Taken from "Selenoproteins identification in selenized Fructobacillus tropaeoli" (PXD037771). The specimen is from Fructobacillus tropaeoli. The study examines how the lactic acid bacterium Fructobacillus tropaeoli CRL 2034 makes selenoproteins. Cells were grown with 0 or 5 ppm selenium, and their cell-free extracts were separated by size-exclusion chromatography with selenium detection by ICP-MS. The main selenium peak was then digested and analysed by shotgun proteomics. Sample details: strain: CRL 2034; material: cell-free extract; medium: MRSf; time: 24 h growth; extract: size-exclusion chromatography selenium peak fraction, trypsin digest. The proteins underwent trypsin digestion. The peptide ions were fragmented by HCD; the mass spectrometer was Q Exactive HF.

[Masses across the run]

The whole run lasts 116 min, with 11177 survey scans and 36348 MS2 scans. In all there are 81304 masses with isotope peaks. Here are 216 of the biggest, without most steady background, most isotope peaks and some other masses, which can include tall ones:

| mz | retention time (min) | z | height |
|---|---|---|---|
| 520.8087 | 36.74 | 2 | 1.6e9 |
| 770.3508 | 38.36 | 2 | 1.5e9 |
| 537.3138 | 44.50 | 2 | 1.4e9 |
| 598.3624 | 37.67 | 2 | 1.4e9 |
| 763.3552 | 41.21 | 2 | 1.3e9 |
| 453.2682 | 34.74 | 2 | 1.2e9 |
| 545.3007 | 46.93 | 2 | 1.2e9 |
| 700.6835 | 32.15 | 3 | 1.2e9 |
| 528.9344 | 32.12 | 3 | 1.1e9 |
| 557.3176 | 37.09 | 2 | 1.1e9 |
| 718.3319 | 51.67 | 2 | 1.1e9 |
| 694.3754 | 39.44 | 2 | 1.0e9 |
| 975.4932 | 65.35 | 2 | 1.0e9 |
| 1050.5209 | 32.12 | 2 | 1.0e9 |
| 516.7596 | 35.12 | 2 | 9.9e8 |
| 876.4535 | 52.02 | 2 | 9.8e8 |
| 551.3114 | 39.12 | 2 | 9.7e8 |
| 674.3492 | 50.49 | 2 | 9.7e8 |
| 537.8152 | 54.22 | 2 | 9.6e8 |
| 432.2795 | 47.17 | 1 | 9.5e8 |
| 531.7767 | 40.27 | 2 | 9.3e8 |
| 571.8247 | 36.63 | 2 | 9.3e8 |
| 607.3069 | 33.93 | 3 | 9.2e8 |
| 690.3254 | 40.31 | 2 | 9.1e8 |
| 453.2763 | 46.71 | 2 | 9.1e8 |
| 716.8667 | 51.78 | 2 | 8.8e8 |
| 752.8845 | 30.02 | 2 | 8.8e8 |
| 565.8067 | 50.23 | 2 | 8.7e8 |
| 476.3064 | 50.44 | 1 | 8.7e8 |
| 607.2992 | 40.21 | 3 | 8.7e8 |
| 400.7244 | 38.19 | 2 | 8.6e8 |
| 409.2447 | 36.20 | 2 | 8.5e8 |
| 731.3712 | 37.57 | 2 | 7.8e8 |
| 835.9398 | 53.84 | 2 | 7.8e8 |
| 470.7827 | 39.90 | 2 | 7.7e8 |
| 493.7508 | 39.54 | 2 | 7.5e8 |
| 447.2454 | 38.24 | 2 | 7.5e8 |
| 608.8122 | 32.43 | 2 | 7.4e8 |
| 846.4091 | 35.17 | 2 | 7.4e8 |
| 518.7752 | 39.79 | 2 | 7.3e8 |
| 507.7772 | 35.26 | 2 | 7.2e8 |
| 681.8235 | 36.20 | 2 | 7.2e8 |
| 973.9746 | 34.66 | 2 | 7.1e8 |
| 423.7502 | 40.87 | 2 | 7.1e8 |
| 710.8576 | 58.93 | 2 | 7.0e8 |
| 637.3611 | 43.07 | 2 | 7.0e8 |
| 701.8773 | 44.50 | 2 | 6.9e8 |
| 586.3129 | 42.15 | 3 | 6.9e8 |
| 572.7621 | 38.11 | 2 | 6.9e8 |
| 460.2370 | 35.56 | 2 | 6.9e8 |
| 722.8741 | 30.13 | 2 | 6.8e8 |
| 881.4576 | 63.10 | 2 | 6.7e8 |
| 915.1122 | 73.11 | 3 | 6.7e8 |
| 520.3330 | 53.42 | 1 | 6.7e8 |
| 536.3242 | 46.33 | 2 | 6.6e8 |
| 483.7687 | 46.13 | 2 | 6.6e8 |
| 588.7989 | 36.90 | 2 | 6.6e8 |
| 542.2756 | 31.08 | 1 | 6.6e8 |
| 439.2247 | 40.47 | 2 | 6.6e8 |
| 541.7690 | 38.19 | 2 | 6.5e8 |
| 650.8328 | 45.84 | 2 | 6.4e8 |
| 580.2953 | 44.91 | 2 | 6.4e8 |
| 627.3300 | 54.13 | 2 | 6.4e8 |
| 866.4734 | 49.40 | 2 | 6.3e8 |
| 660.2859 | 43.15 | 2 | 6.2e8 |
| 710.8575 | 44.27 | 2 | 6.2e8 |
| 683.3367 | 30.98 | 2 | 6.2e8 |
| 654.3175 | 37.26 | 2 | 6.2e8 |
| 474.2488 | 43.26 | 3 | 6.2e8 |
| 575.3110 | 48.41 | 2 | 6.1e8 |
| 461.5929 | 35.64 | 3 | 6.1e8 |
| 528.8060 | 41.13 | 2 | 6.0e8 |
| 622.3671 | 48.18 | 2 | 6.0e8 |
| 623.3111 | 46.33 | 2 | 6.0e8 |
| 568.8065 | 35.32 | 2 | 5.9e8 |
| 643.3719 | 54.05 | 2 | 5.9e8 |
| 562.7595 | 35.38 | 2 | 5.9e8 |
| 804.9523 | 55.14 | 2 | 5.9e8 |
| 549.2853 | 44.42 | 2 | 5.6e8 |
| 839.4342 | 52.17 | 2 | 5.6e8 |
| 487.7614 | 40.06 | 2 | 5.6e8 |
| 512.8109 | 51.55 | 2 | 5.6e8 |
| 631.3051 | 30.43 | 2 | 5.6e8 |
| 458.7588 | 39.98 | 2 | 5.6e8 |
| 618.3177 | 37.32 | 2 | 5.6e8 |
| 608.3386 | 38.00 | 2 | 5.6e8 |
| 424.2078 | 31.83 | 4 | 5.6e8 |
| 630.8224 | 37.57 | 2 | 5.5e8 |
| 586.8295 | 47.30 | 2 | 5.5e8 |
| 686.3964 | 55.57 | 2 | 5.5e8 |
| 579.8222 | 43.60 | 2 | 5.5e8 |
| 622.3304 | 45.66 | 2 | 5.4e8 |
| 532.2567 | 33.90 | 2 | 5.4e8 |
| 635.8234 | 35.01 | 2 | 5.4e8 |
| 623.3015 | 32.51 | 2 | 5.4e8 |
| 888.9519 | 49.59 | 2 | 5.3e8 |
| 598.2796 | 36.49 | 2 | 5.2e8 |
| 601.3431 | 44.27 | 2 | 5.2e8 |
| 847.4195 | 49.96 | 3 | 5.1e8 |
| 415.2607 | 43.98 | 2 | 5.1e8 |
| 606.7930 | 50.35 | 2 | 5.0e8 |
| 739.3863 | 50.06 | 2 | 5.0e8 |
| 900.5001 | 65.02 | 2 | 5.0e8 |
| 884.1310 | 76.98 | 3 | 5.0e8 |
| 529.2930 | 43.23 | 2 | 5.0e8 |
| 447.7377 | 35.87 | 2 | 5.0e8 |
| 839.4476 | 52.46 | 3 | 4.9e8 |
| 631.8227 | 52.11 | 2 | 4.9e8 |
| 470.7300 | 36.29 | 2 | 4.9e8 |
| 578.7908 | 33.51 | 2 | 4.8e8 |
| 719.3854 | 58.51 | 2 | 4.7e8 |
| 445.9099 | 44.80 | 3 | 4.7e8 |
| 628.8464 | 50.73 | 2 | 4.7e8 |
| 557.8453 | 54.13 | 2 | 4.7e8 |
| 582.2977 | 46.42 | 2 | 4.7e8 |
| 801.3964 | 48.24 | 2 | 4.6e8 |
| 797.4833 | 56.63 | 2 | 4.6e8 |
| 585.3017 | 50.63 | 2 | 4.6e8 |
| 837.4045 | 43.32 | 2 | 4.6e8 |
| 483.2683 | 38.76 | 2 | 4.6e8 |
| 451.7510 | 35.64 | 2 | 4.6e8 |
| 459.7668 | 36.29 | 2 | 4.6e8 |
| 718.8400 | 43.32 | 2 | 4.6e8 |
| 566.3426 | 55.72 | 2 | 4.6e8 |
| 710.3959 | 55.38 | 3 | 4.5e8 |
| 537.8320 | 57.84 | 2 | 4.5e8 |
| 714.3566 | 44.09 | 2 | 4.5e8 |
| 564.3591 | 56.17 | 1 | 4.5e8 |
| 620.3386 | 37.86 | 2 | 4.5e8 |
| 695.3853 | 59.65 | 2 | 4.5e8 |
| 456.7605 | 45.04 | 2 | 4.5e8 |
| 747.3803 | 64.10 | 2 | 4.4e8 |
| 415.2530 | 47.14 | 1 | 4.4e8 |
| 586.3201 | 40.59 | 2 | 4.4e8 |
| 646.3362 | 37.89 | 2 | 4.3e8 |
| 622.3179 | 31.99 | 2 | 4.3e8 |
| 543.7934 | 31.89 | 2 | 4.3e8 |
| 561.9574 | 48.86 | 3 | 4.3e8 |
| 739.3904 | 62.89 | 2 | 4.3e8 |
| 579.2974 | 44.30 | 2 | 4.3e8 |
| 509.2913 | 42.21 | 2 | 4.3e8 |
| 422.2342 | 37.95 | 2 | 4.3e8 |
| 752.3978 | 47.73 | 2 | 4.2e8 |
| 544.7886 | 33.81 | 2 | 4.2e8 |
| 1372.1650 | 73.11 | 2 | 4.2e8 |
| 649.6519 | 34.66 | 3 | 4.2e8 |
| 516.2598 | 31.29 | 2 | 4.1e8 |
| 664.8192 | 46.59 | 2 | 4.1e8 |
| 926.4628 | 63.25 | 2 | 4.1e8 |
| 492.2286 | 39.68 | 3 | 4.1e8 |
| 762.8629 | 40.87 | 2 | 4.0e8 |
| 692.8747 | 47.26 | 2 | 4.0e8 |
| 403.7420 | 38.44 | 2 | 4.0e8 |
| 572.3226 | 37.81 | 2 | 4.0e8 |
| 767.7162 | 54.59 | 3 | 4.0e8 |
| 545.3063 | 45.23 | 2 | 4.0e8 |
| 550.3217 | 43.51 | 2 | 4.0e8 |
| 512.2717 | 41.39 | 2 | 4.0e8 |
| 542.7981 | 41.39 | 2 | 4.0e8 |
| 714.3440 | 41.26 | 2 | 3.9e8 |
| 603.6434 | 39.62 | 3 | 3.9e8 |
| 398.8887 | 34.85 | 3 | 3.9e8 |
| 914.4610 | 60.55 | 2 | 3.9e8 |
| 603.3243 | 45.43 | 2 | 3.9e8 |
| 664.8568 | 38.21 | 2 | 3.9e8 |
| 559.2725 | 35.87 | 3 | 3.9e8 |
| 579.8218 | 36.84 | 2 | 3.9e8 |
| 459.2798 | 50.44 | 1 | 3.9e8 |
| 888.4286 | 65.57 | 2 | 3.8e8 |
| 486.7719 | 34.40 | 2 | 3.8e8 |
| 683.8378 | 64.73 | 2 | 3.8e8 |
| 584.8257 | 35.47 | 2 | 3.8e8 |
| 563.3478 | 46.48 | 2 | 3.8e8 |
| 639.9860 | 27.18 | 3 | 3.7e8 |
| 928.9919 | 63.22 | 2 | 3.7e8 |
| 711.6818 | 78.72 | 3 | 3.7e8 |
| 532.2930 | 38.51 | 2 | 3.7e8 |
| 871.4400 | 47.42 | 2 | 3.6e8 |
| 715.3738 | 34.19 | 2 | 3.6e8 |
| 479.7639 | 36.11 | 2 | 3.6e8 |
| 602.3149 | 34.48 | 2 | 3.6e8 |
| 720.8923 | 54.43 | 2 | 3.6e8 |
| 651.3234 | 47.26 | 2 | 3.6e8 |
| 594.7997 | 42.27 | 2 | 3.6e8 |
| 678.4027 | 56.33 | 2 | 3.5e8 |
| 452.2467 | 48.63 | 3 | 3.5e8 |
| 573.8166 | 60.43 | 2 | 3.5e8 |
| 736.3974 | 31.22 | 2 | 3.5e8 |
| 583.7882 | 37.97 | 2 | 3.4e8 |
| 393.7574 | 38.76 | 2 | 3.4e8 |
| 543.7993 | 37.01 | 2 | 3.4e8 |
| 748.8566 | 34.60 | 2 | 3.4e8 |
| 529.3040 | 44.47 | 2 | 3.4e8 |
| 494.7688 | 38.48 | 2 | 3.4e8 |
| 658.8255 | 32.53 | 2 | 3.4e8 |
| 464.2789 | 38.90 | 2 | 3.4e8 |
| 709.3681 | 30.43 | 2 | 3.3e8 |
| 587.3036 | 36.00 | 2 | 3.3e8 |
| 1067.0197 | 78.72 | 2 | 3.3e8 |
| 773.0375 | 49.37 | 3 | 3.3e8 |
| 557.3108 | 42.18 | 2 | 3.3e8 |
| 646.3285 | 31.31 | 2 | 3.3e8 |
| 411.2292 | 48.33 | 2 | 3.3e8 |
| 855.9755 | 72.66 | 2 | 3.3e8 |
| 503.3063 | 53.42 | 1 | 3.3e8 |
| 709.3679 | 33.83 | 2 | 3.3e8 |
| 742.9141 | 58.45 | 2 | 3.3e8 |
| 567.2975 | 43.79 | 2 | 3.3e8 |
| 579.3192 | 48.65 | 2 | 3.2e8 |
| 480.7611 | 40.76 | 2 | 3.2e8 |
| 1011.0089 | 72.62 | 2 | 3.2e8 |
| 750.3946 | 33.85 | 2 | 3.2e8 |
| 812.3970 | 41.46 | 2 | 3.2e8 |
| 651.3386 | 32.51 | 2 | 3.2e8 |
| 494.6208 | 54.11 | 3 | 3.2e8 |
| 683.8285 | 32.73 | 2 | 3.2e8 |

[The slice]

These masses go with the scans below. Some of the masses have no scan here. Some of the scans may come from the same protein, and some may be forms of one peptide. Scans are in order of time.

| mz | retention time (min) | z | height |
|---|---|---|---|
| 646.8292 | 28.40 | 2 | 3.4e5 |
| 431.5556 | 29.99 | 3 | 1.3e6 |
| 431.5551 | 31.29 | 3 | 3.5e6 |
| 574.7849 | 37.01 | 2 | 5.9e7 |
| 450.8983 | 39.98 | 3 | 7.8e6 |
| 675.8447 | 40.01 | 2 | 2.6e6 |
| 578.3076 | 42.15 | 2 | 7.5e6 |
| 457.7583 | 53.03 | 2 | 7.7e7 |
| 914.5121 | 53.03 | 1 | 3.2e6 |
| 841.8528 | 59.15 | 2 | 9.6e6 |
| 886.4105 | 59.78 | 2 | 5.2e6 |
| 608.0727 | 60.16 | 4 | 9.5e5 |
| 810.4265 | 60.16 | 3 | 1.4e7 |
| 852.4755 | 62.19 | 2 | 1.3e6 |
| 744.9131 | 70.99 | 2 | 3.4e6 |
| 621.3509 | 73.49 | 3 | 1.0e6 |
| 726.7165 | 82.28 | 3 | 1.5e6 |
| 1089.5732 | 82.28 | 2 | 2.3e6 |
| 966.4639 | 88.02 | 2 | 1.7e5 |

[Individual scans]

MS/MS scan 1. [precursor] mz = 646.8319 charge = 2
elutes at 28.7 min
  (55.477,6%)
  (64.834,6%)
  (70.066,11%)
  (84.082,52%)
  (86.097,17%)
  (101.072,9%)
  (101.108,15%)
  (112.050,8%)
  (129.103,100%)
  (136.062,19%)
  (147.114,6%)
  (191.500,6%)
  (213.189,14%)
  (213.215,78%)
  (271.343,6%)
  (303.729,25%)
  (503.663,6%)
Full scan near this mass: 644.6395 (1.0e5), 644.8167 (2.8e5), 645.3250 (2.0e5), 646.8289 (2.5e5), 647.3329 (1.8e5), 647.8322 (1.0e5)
Peak labels:
147.114	y1 +K
129.103	y1-18
101.108	a1
84.082	imm. K-17
86.097	imm. L/I
Ranking:
#1 KVSADEINAAM[Oxidation]K (confidence 60%)
#2 something else (confidence 40%)

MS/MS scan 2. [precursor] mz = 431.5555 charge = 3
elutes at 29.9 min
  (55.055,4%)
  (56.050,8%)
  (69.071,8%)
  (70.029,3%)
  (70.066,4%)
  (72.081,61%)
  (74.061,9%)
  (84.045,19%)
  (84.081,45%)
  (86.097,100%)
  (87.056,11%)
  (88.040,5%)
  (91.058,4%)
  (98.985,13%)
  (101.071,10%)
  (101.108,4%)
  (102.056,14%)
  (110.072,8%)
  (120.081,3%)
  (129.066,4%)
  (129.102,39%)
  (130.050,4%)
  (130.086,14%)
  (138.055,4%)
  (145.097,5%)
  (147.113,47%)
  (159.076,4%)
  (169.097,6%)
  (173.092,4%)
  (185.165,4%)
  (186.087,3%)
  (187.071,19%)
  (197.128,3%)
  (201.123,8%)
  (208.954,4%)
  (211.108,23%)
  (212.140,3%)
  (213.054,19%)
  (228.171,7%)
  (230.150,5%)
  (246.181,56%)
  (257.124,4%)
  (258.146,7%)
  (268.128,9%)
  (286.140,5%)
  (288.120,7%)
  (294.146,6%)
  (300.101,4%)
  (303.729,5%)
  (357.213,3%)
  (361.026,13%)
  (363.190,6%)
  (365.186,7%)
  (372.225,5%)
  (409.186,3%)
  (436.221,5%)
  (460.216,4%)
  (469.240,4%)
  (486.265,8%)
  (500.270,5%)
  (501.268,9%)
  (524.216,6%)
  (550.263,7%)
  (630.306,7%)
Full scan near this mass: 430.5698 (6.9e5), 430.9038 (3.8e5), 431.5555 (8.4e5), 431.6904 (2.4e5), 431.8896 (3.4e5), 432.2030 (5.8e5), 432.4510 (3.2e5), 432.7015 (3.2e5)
Peak labels:
147.113	y1 +K
74.061	y1(2+)
294.146	y2 +M[Oxidation]
365.186	y3 +A
436.221	y4 +A
550.263	y5 +N
228.171	b2 +KV
501.268	b5 +SAD
630.306	b6 +E
129.102	y1-18
130.086	y1-17
230.150	y2-64
372.225	y4-64
486.265	y5-64
363.190	b7-18(2+)
101.108	a1
257.124	internal-NAA
258.146	internal-VSA
72.081	imm. V
84.045	imm. E-18
84.081	imm. K-17
86.097	imm. L/I
87.056	imm. N
88.040	imm. D
102.056	imm. E
Ranking:
#1 KVSADEINAAM[Oxidation]K (confidence 99%)

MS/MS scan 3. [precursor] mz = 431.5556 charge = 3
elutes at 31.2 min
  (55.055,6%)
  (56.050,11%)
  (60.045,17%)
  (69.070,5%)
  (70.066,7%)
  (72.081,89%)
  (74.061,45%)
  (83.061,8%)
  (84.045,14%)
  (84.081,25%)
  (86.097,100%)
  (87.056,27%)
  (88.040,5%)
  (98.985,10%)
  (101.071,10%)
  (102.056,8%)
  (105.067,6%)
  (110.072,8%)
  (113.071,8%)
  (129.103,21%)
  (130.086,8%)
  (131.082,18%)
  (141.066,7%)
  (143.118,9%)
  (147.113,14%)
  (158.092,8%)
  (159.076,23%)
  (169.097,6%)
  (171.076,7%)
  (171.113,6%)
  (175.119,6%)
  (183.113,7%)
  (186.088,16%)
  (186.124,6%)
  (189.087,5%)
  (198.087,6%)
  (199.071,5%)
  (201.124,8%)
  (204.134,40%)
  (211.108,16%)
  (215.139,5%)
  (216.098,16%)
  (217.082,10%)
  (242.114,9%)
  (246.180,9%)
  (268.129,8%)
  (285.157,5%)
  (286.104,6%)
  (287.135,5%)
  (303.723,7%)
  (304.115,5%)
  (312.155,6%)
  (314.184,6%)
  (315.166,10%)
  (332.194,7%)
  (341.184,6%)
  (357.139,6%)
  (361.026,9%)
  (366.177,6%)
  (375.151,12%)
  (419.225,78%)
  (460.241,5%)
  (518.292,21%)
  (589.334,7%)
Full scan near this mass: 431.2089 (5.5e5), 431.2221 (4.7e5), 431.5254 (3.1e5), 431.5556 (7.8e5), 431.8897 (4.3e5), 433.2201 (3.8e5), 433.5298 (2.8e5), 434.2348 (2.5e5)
Peak labels:
147.113	y1 +K
74.061	y1(2+)
204.134	y2 +G
332.194	y3 +Q
419.225	y4 +S
518.292	y5 +V
589.334	y6 +A
159.076	b2 +AS
375.151	b4 +TD
129.103	y1-18
130.086	y1-17
186.124	y2-18
314.184	y3-18
315.166	y3-17
141.066	b2-18
242.114	b3-18
357.139	b4-18
131.082	a2
143.118	internal-AV-28
158.092	internal-NA-28
171.076	internal-ST-18
171.113	internal-AV
186.088	internal-NA
189.087	internal-ST
198.087	internal-TN-18
199.071	internal-TD-18
215.139	internal-IT
216.098	internal-TN
217.082	internal-TD
285.157	internal-NAV
286.104	internal-STD-18
287.135	internal-TNA
304.115	internal-STD
60.045	imm. S
72.081	imm. V
84.045	imm. Q-17
84.081	imm. K-17
86.097	imm. L/I
87.056	imm. N
88.040	imm. D
101.071	imm. Q
Ranking:
#1 ASTDITNAVSQGK picked at isotope +1 (confidence 90%)

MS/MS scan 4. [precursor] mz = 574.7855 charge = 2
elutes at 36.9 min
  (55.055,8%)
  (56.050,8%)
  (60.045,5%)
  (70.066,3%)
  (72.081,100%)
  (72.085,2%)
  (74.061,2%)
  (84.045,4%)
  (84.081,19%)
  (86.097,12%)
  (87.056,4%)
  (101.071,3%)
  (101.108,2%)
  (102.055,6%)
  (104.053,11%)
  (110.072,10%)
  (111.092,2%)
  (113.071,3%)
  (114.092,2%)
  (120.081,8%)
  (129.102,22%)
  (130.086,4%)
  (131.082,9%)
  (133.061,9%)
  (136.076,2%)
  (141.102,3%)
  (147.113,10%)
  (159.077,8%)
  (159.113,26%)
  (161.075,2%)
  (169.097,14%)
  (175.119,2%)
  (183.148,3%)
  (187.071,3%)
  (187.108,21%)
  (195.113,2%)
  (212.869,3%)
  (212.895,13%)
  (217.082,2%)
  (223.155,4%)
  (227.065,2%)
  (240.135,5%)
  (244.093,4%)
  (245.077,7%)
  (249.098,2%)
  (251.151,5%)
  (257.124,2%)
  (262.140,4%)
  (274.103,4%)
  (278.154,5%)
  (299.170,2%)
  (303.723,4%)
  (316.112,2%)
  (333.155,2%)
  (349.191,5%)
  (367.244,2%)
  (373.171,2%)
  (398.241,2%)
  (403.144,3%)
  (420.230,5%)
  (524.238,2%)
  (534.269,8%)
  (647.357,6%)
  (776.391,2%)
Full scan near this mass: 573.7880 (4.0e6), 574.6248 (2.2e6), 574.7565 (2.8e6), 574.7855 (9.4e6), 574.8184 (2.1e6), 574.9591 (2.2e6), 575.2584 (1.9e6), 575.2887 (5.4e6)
Peak labels:
147.113	y1 +K
278.154	y2 +M
349.191	y3 +A
420.230	y4 +A
534.269	y5 +N
647.357	y6 +I
776.391	y7 +E
187.108	b2 +VS
373.171	b4 +AD
129.102	y1-18
130.086	y1-17
169.097	b2-18
240.135	b3-18
159.113	a2
131.082	internal-SA-28
159.077	internal-SA
187.071	internal-AD
217.082	internal-DE-28
227.065	internal-DE-18
245.077	internal-DE
257.124	internal-NAA
274.103	internal-SAD
299.170	internal-INA
316.112	internal-ADE
403.144	internal-SADE
60.045	imm. S
72.081	imm. V
84.045	imm. E-18
84.081	imm. K-17
86.097	imm. L/I
87.056	imm. N
101.108	imm. K
102.055	imm. E
104.053	imm. M
Ranking:
#1 VSADEINAAMK (confidence 99%)

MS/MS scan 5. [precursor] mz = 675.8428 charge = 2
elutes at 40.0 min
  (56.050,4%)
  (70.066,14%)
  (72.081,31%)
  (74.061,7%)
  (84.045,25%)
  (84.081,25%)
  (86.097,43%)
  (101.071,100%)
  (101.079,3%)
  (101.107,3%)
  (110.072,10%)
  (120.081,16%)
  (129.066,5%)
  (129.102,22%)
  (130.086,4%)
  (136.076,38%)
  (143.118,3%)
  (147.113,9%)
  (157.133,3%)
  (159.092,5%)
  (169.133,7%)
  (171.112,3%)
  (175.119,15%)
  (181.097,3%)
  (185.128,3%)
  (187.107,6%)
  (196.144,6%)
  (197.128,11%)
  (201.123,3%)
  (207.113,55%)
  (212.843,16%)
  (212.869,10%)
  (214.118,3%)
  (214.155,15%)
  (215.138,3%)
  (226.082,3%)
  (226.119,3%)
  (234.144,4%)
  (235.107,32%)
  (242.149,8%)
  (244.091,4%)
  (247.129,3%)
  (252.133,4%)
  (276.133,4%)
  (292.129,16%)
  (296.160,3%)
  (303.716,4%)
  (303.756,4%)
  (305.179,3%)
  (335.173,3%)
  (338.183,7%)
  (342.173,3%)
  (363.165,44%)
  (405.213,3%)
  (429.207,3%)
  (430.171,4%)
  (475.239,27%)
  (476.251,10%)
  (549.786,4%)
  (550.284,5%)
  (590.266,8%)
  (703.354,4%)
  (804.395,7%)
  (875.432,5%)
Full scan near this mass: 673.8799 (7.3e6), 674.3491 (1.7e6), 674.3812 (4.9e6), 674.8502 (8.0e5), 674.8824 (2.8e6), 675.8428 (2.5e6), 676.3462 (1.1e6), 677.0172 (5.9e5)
Peak labels:
175.119	y1 +R
338.183	y2 +Y
475.239	y3 +H
590.266	y4 +D
703.354	y5 +L
804.395	y6 +T
875.432	y7 +A
235.107	b2 +AY
363.165	b3 +Q
476.251	b4 +I
549.786	y9-18(2+)
550.284	y9-17(2+)
207.113	a2
335.173	a3
157.133	internal-IA-28
185.128	internal-IA
197.128	internal-TL-18
214.155	internal-QI-28
215.138	internal-TL
242.149	internal-QI
292.129	internal-YQ
405.213	internal-YQI
74.061	imm. T
84.045	imm. Q-17
86.097	imm. L/I
101.071	imm. Q
110.072	imm. H
136.076	imm. Y
Ranking:
#1 AYQIATLDHYR (confidence 99%)

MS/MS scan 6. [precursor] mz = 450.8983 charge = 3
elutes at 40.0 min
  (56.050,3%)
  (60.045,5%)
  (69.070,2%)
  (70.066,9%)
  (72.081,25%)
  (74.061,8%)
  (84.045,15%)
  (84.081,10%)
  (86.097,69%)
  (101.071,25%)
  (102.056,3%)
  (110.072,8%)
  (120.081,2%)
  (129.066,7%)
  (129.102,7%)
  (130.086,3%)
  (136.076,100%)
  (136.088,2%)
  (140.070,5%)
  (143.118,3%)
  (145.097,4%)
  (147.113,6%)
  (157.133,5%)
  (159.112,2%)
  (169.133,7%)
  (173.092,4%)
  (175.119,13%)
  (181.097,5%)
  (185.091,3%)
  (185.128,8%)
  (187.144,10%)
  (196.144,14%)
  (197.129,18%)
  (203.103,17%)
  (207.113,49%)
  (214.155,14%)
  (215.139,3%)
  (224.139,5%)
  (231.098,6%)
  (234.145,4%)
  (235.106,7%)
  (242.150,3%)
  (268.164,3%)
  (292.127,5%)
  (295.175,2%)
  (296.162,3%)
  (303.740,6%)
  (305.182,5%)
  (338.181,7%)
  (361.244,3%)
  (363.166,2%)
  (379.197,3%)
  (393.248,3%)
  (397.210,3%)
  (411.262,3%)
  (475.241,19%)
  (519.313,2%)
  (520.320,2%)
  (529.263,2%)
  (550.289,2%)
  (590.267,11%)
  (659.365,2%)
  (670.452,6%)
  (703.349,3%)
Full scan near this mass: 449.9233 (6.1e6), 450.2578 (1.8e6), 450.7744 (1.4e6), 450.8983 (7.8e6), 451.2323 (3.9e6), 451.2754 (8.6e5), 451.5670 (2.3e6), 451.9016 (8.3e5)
Same neutral mass as scan 5, in a different charge state and at about the same time. Recurring here: scan 5's b2, b3, y1, y2, y3, y4 and y5.
Peak labels:
175.119	y1 +R
338.181	y2 +Y
475.241	y3 +H
590.267	y4 +D
703.349	y5 +L
235.106	b2 +AY
363.166	b3 +Q
207.113	a2
145.097	internal-AT-28
157.133	internal-IA-28
173.092	internal-AT
185.128	internal-IA
187.144	internal-TL-28
197.129	internal-TL-18
214.155	internal-QI-28
215.139	internal-TL
242.150	internal-QI
292.127	internal-YQ
74.061	imm. T
84.045	imm. Q-17
86.097	imm. L/I
101.071	imm. Q
110.072	imm. H
136.076	imm. Y
Ranking:
#1 AYQIATLDHYR (confidence 99%)

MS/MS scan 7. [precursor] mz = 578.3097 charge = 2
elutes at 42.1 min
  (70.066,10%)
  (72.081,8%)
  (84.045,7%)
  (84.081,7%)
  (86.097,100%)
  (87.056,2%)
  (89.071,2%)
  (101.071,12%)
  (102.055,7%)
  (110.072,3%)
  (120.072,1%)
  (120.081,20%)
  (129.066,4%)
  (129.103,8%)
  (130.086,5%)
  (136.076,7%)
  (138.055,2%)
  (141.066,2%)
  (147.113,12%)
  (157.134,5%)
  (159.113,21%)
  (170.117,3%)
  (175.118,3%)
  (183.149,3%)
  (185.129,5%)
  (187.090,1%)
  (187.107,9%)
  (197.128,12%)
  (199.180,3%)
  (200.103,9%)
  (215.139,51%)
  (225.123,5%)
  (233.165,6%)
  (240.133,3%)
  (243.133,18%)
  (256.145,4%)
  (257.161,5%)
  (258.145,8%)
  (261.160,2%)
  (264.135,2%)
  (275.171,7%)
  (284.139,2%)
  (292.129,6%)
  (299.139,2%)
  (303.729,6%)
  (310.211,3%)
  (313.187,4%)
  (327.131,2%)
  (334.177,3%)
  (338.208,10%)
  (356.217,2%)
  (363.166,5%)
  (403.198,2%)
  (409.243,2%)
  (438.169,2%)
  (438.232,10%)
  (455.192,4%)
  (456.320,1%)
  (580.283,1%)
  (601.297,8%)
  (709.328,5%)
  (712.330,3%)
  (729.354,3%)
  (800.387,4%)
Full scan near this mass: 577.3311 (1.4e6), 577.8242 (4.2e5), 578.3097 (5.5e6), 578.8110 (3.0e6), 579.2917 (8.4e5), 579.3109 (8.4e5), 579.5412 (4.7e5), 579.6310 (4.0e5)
Peak labels:
147.113	y1 +K
275.171	y2 +Q
438.232	y3 +Y
601.297	y4 +Y
729.354	y5 +Q
800.387	y6 +A
243.133	b2 +EL
356.217	b3 +L
129.103	y1-18
130.086	y1-17
257.161	y2-18
258.145	y2-17
712.330	y5-17
225.123	b2-18
338.208	b3-18
409.243	b4-18
102.055	a1
215.139	a2
157.134	internal-LA-28
185.129	internal-LA
200.103	internal-AQ
264.135	internal-QY-28
292.129	internal-QY
299.139	internal-YY-28
313.187	internal-LAQ
327.131	internal-YY
363.166	internal-AQY
455.192	internal-QYY
84.045	imm. E-18
84.081	imm. K-17
86.097	imm. L/I
101.071	imm. Q
136.076	imm. Y
Ranking:
#1 ELLAQYYQK (confidence 90%)

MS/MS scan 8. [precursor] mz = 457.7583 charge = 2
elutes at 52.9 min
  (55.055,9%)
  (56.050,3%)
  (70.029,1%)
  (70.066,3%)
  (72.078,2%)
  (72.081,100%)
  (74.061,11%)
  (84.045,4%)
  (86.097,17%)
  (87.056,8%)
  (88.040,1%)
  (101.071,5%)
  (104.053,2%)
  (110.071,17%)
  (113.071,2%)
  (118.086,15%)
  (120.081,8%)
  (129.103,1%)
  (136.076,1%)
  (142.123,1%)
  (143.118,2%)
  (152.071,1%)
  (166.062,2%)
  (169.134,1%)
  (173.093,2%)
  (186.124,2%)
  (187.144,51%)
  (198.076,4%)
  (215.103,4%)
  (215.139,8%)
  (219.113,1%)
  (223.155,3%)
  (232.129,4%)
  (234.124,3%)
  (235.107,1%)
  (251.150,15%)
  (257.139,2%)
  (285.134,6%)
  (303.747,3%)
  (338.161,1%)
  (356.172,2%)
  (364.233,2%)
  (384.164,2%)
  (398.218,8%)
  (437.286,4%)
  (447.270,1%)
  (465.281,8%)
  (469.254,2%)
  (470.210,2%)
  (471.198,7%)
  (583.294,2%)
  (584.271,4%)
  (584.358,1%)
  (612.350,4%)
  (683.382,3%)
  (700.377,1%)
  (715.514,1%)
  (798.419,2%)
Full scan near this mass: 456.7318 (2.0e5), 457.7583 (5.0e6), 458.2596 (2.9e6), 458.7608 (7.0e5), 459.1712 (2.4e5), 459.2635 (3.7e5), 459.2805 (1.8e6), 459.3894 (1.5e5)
Peak labels:
118.086	y1 +V
232.129	y2 +N
700.377	y6
215.139	b2 +TL
465.281	b4 +LH
612.350	b5 +F
683.382	b6 +A
215.103	y2-17
447.270	b4-18
74.061	a1
187.144	a2
437.286	a4
584.358	a5
219.113	internal-FA
223.155	internal-LH-28
251.150	internal-LH
257.139	internal-HF-28
285.134	internal-HF
356.172	internal-HFA
364.233	internal-LLH
398.218	internal-LHF
469.254	internal-LHFA
72.081	imm. V
86.097	imm. L/I
87.056	imm. N
110.071	imm. H
120.081	imm. F
Ranking:
#1 TLLHFANV (confidence 99%)

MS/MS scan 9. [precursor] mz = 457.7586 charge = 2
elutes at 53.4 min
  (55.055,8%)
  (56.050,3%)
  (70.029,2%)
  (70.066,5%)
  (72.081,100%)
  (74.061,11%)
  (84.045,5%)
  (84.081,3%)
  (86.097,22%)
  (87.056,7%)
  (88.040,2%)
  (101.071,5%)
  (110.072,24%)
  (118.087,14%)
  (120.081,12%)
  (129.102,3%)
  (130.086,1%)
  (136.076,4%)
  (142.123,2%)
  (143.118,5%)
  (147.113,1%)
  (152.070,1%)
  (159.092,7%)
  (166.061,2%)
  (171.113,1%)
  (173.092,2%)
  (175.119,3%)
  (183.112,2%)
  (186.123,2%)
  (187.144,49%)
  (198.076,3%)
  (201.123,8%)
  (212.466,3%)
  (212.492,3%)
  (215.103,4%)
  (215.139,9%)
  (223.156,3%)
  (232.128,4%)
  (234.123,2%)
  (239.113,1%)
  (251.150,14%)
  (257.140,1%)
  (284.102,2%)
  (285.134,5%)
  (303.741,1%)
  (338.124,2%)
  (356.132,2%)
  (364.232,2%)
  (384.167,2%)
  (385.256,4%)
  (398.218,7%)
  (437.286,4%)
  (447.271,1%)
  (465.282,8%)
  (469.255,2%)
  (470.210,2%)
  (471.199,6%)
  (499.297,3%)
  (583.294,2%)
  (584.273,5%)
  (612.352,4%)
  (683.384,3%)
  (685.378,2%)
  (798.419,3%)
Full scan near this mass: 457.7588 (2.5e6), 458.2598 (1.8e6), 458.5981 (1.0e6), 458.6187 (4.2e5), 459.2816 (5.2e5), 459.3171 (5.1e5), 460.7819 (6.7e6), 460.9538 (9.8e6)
The same precursor as scan 8 and at about the same time. Shared peaks include that scan's b2, b4, b5, b6, y1 and y2.
Peak labels:
118.087	y1 +V
232.128	y2 +N
215.139	b2 +TL
465.282	b4 +LH
612.352	b5 +F
683.384	b6 +A
215.103	y2-17
447.271	b4-18
74.061	a1
187.144	a2
437.286	a4
223.156	internal-LH-28
251.150	internal-LH
257.140	internal-HF-28
285.134	internal-HF
364.232	internal-LLH
398.218	internal-LHF
469.255	internal-LHFA
72.081	imm. V
86.097	imm. L/I
87.056	imm. N
110.072	imm. H
120.081	imm. F
Ranking:
#1 TLLHFANV (confidence 99%)

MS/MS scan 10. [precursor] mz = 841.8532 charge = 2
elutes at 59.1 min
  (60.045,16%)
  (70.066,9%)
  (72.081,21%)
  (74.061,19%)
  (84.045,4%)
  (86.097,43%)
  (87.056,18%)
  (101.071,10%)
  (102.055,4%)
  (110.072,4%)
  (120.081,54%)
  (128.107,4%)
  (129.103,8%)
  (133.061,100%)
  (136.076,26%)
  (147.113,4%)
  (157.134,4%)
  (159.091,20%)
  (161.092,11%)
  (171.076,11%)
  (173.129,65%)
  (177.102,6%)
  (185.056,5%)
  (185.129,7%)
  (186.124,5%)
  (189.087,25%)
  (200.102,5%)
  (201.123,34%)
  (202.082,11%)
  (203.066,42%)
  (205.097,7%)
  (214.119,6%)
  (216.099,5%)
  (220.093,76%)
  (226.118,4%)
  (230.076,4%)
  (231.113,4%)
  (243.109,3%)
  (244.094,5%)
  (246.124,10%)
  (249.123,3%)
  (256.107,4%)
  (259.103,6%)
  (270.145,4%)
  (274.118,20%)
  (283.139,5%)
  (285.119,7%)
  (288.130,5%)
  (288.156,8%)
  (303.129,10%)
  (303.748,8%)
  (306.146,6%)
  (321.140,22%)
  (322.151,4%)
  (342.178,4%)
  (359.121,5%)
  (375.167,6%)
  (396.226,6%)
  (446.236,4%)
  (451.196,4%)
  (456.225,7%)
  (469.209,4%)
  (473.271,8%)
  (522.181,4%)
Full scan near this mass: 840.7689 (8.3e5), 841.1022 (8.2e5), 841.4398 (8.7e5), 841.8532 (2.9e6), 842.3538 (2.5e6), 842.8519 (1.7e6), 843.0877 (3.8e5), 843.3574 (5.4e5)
Peak labels:
133.061	y1 +N
220.093	y2 +S
321.140	y3 +T
201.123	b2 +TV
288.156	b3 +S
202.082	y2-18
203.066	y2-17
303.129	y3-18
270.145	b3-18
456.225	b4-18
74.061	a1
173.129	a2
161.092	internal-TS-28
171.076	internal-TS-18
177.102	internal-GF-28
189.087	internal-TS
205.097	internal-GF
216.099	internal-NE-28
230.076	internal-DN
231.113	internal-FT-18
244.094	internal-NE
246.124	internal-SW-28
249.123	internal-FT
256.107	internal-SW-18
274.118	internal-SW
306.146	internal-GFT
359.121	internal-DNE
469.209	internal-YGFT
522.181	internal-YDNE
60.045	imm. S
72.081	imm. V
84.045	imm. E-18
87.056	imm. N
102.055	imm. E
120.081	imm. F
136.076	imm. Y
159.091	imm. W
Ranking:
#1 TVSWYDNEYGFTSN (confidence 50%)
#2 something else (confidence 50%)

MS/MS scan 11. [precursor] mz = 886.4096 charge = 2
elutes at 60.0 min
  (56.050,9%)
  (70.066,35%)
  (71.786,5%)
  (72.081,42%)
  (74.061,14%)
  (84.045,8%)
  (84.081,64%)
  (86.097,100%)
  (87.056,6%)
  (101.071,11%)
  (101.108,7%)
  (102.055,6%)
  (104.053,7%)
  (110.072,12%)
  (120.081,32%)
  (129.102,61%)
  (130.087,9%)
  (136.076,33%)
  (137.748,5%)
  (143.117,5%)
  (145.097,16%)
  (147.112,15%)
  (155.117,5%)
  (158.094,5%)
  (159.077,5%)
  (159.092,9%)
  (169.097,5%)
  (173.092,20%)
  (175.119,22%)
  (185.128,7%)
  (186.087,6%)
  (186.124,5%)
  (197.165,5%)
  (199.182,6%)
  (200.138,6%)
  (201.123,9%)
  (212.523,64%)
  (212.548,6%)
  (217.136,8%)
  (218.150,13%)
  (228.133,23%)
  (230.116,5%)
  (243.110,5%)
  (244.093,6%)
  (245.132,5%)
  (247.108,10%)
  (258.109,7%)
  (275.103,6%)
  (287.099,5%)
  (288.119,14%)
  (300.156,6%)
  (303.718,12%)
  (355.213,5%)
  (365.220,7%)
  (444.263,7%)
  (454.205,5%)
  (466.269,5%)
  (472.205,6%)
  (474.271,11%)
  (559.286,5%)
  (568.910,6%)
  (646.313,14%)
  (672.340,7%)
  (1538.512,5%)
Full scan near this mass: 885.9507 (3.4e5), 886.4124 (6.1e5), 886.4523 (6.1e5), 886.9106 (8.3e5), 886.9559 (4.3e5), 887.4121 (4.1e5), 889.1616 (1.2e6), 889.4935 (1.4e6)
Peak labels:
175.119	y1 +R
474.271	y4 +AID
646.313	y6 +GD
173.092	b2 +TA
288.119	b3 +D
158.094	y1-17
472.205	b5-18
74.061	a1
145.097	a2
244.093	internal-GDA
300.156	internal-DAI
86.097	imm. L/I
87.056	imm. N
120.081	imm. F
Ranking:
#1 TADTTFNFDIGDAIDR (confidence 90%)

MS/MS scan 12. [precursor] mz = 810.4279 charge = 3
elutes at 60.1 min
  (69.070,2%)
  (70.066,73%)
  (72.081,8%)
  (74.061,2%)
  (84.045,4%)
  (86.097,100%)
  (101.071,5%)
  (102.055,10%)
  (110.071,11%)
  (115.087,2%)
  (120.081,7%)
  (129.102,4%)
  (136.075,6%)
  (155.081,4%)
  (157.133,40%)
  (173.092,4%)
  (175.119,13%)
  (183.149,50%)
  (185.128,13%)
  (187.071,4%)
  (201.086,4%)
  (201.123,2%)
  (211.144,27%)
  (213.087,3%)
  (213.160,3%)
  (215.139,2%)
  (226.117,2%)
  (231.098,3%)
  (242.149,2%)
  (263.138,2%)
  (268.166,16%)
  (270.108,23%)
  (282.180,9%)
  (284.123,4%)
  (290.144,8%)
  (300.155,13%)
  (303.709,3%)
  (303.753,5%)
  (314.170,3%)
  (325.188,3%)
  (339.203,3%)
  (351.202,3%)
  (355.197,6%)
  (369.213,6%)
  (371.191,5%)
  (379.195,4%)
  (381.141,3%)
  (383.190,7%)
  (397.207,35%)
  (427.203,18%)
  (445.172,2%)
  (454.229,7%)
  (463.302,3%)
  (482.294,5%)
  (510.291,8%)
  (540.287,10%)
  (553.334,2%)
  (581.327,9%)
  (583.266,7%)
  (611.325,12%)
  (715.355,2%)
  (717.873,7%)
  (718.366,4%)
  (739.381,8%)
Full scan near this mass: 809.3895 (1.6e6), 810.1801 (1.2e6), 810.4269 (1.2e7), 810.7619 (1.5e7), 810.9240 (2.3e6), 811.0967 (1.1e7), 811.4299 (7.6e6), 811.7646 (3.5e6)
Peak labels:
175.119	y1 +R
290.144	y2 +D
427.203	y3 +H
540.287	y4 +L
611.325	y5 +A
739.381	y6 +Q
717.873	y13(2+)
185.128	b2 +AI
282.180	b3 +P
581.327	b6 +LGE
157.133	a2
553.334	a6
155.081	internal-PG
173.092	internal-AT
183.149	internal-IP-28
187.071	internal-GE
201.086	internal-AE
211.144	internal-IP
213.087	internal-TE-18
231.098	internal-TE
242.149	internal-IQ
268.166	internal-PLG
270.108	internal-PGD
284.123	internal-EPG
300.155	internal-LGE
314.170	internal-ELA
371.191	internal-EIQ
383.190	internal-PGDL
397.207	internal-PLGE
454.229	internal-PGDLA
510.291	internal-PLGEL
583.266	internal-PGDLAE
70.066	imm. P
74.061	imm. T
84.045	imm. E-18
86.097	imm. L/I
101.071	imm. Q
102.055	imm. E
110.071	imm. H
Ranking:
#1 AIPLGELATEPGDLAEIQALHDR (confidence 90%)

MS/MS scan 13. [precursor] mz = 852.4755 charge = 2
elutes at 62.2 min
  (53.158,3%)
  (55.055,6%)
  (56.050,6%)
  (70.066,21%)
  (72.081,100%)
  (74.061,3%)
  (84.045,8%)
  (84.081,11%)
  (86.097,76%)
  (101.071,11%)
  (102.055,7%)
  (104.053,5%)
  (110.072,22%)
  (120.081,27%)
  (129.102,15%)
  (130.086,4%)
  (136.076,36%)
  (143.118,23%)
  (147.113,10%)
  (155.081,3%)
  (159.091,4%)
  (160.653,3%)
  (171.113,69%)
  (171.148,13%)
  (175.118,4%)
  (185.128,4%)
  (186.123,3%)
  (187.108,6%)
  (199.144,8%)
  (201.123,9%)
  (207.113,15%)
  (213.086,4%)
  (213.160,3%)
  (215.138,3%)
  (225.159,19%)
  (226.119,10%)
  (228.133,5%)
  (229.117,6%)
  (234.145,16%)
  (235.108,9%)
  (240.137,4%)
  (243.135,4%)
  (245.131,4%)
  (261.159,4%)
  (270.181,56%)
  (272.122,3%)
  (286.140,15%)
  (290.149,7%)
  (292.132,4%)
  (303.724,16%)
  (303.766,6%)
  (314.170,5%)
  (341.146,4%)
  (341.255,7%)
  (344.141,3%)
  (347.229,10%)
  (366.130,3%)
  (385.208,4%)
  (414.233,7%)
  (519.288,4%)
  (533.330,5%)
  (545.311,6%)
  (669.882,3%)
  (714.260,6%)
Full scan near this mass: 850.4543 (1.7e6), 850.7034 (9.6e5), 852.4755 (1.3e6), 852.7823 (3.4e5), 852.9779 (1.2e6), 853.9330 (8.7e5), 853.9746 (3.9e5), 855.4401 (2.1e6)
Peak labels:
147.113	y1 +K
234.145	y2 +S
347.229	y3 +L
533.330	y5 +SV
171.113	b2 +VA
270.181	b3 +V
129.102	y1-18
130.086	y1-17
143.118	a2
171.148	internal-VV-28
187.108	internal-SV
199.144	internal-VV
201.123	internal-VT
213.160	internal-VL
215.138	internal-LT
243.135	internal-EL
272.122	internal-VDG
314.170	internal-VVD
385.208	internal-AVVD
72.081	imm. V
74.061	imm. T
84.045	imm. E-18
84.081	imm. K-17
86.097	imm. L/I
102.055	imm. E
Ranking:
#1 VAVVDGSVTELTSVLSK (confidence 90%)

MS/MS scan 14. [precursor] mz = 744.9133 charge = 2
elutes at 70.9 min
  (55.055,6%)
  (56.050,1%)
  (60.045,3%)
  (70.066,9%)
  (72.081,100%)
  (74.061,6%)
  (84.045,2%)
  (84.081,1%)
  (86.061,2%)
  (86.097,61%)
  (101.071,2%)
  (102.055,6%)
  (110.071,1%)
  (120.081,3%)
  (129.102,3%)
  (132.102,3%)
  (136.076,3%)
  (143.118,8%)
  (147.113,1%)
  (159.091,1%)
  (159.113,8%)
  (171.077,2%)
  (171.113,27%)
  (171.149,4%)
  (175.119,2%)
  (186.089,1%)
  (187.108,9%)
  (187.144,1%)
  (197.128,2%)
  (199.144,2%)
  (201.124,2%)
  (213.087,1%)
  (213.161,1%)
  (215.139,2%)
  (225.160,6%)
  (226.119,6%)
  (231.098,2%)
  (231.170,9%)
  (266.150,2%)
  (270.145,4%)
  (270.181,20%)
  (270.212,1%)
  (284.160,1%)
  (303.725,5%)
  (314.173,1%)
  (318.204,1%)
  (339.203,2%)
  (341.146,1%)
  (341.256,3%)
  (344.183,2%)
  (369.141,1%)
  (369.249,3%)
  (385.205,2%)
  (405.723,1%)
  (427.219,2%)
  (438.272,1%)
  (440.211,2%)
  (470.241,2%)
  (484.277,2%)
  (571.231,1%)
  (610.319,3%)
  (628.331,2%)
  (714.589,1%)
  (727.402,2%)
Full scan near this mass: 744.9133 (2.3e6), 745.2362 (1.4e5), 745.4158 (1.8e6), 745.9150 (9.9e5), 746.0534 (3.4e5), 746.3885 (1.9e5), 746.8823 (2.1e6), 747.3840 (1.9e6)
Relative to scan 13, this peptide measures about 215.12 Da lighter. Recurring here: scan 13's b2 and b3. Shifted by that mass: that scan's y3 to 132.102 (y1 here), y5 to 318.204 (y3 here).
Peak labels:
132.102	y1 +L
231.170	y2 +V
318.204	y3 +S
171.113	b2 +VA
270.181	b3 +V
369.249	b4 +V
484.277	b5 +D
628.331	b7 +GS
727.402	b8 +V
213.161	y2-18
610.319	b7-18
143.118	a2
341.256	a4
159.113	internal-SV-28
171.149	internal-VV-28
187.108	internal-SV
187.144	internal-LT-28
197.128	internal-LT-18
199.144	internal-VV
201.124	internal-VT
213.087	internal-TE-18
215.139	internal-LT
231.098	internal-TE
314.173	internal-VVD
344.183	internal-TEL
60.045	imm. S
72.081	imm. V
74.061	imm. T
84.045	imm. E-18
86.097	imm. L/I
102.055	imm. E
Ranking:
#1 VAVVDGSVTELTSVL (confidence 99%)

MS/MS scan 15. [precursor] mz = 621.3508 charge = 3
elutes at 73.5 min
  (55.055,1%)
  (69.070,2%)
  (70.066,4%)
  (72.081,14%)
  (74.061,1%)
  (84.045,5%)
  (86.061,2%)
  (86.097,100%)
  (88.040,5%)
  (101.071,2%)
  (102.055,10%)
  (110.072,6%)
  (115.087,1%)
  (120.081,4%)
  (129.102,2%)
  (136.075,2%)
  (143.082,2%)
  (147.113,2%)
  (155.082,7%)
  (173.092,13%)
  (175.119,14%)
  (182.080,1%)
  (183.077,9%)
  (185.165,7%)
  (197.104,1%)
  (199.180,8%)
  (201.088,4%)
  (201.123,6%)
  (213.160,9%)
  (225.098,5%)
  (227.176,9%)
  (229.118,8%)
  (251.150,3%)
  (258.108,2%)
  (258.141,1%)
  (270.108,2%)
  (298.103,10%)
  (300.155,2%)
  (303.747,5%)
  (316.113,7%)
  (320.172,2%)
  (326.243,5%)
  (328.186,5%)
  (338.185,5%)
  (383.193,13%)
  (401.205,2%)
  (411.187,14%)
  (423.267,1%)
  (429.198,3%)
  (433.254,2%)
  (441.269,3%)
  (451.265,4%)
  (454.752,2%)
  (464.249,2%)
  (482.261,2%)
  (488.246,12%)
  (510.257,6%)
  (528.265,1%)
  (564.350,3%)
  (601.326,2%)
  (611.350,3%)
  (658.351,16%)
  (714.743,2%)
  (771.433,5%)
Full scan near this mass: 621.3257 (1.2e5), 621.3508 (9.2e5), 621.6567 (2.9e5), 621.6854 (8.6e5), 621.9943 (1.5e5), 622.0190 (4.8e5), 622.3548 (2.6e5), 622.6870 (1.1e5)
Peak labels:
175.119	y1 +R
488.246	y4 +PTD
601.326	y5 +L
658.351	y6 +G
771.433	y7 +L
454.752	y8(2+) +H
611.350	y11(2+) +LLS
201.088	b2 +EA
316.113	b3 +D
429.198	b4 +L
528.265	b5 +V
183.077	b2-18
298.103	b3-18
411.187	b4-18
510.257	b5-18
102.055	a1
173.092	a2
401.205	a4
185.165	internal-LV-28
197.104	internal-SH-28
199.180	internal-IL-28
201.123	internal-LS
213.160	internal-LV
225.098	internal-SH
227.176	internal-IL
229.118	internal-DL
251.150	internal-HL
300.155	internal-ADL
326.243	internal-LVI
328.186	internal-DLV
441.269	internal-DLVI
451.265	internal-LLSH
70.066	imm. P
72.081	imm. V
74.061	imm. T
84.045	imm. E-18
86.097	imm. L/I
88.040	imm. D
110.072	imm. H
Ranking:
#1 EADLVILLSHLGLPTDR (confidence 99%)

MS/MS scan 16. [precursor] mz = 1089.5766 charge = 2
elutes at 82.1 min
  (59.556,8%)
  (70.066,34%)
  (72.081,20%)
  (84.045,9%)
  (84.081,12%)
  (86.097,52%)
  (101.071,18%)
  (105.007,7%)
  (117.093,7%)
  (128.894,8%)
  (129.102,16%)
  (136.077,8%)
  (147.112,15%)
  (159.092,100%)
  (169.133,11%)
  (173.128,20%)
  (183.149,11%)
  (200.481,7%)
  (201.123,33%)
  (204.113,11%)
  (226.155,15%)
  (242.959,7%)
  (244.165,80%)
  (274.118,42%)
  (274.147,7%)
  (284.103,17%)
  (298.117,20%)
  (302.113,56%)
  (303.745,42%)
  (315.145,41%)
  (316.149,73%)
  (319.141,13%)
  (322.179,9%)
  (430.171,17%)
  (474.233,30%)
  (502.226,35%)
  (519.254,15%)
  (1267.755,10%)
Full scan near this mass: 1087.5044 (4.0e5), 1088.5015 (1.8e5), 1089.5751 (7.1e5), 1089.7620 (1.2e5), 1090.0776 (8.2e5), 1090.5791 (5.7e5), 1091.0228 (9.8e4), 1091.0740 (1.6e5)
Peak labels:
147.112	y1 +K
244.165	y2 +P
201.123	b2 +SL
316.149	b3 +D
502.226	b4 +W
129.102	y1-18
226.155	y2-18
173.128	a2
474.233	a4
274.118	internal-DW-28
302.113	internal-DW
315.145	internal-WQ
430.171	internal-DWQ
70.066	imm. P
72.081	imm. V
84.045	imm. E-18
84.081	imm. K-17
86.097	imm. L/I
101.071	imm. Q
159.092	imm. W
Ranking:
#1 SLDWQPLPVEDVLDDLVPK (confidence 90%)

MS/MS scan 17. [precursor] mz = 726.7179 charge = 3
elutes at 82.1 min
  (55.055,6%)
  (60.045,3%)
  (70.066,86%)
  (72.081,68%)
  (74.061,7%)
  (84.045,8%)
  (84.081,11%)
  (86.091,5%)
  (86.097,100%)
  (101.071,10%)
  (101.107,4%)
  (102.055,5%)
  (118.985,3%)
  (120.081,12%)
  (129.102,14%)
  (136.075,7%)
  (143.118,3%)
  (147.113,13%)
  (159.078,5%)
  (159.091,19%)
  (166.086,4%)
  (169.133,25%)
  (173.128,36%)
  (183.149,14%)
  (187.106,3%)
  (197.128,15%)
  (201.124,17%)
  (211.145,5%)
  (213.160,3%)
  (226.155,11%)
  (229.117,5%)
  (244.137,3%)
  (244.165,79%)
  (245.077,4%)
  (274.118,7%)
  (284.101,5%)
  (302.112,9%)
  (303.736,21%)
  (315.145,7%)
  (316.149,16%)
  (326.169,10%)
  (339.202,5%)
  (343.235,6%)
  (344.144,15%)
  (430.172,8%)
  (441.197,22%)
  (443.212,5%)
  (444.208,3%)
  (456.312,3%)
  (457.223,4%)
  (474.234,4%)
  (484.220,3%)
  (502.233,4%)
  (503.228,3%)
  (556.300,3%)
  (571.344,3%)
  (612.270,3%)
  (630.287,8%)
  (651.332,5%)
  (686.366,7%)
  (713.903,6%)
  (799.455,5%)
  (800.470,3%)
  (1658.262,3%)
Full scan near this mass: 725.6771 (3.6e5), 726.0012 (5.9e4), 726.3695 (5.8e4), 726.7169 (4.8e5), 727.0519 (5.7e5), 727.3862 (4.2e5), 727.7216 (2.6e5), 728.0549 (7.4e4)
Same neutral mass as scan 16, at another charge and at about the same time. Shared peaks include that scan's b2, b3, b4, y1 and y2.
Peak labels:
147.113	y1 +K
74.061	y1(2+)
244.165	y2 +P
343.235	y3 +V
456.312	y4 +L
571.344	y5 +D
686.366	y6 +D
799.455	y7 +L
201.124	b2 +SL
316.149	b3 +D
502.233	b4 +W
630.287	b5 +Q
129.102	y1-18
226.155	y2-18
484.220	b4-18
612.270	b5-18
60.045	a1
173.128	a2
474.234	a4
169.133	internal-PV-28
183.149	internal-PL-28
197.128	internal-PV
211.145	internal-PL
213.160	internal-VL
229.117	internal-LD
245.077	internal-ED
274.118	internal-DW-28
302.112	internal-DW
315.145	internal-WQ
326.169	internal-PVE
339.202	internal-QPL
344.144	internal-VED
430.172	internal-DWQ
441.197	internal-PVED
443.212	internal-VEDV
651.332	internal-PLPVED
70.066	imm. P
72.081	imm. V
84.045	imm. E-18
84.081	imm. K-17
86.097	imm. L/I
101.071	imm. Q
101.107	imm. K
102.055	imm. E
159.091	imm. W
Ranking:
#1 SLDWQPLPVEDVLDDLVPK (confidence 99%)

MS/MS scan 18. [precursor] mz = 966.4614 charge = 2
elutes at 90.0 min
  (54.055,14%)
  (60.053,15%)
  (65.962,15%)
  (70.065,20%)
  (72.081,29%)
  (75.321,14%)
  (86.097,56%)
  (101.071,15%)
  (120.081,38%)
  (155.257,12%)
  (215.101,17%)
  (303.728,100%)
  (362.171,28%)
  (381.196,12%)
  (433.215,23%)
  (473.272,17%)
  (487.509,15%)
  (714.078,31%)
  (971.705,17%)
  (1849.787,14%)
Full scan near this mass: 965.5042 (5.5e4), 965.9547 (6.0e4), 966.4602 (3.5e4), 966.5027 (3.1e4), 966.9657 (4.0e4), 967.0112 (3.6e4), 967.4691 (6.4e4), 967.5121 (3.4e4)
Peak labels: no assignments
Ranking: not identified

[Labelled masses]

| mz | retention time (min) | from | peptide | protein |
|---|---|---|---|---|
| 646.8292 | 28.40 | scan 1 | KVSADEINAAM[Oxidation]K (uncertain) | gapA1, if the peptide is right |
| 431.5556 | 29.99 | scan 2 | KVSADEINAAM[Oxidation]K | gapA1 |
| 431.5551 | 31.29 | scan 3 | ASTDITNAVSQGK picked at isotope +1 | Exopolysaccharide export protein/domain GumC/Wzc1 (GumC) (A0ABN9YNG7) |
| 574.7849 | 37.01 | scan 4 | VSADEINAAMK | gapA1 |
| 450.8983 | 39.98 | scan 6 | AYQIATLDHYR | 5'-nucleotidase family (UshA) (A0ABN9YTX8) |
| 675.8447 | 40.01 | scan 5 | AYQIATLDHYR | 5'-nucleotidase family (UshA) (A0ABN9YTX8) |
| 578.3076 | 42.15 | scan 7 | ELLAQYYQK | 5'-nucleotidase family (UshA) (A0ABN9YTX8) |
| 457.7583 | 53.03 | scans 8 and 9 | TLLHFANV | gapA1 |
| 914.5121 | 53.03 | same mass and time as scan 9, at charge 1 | TLLHFANV | gapA1 |
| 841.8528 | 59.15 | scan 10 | TVSWYDNEYGFTSN (only a guess) | gapA1, if the peptide is right |
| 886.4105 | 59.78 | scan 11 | TADTTFNFDIGDAIDR | 5'-nucleotidase family (UshA) (A0ABN9YTX8) |
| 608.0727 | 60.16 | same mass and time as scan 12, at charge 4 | AIPLGELATEPGDLAEIQALHDR | 5'-nucleotidase family (UshA) (A0ABN9YTX8) |
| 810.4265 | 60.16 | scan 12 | AIPLGELATEPGDLAEIQALHDR | 5'-nucleotidase family (UshA) (A0ABN9YTX8) |
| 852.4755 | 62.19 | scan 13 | VAVVDGSVTELTSVLSK | gapA1 |
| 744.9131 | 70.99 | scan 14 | VAVVDGSVTELTSVL | gapA1 |
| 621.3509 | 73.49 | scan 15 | EADLVILLSHLGLPTDR | 5'-nucleotidase family (UshA) (A0ABN9YTX8) |
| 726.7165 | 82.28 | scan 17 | SLDWQPLPVEDVLDDLVPK | 5'-nucleotidase family (UshA) (A0ABN9YTX8) |
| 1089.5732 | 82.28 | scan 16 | SLDWQPLPVEDVLDDLVPK | 5'-nucleotidase family (UshA) (A0ABN9YTX8) |
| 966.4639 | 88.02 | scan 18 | unassigned | - |

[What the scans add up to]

- Scans 2, 4, 8, 9, 13 and 14: 5 peptides of Glyceraldehyde-3-phosphate dehydrogenase (gapA1, A0A3F3H9C5). These scans cover residues 238-266 and 329-336 of its 336 residues. Scans 1 and 10 may belong here too.
- Scans 5, 6, 7, 11, 12, 15, 16 and 17: 6 peptides of 5'-nucleotidase family (UshA) (R53137_KAKDMLNK_00596, A0ABN9YTX8). These scans cover residues 31-46, 143-161, 165-181, 242-264, 401-411 and 434-442 of its 445 residues.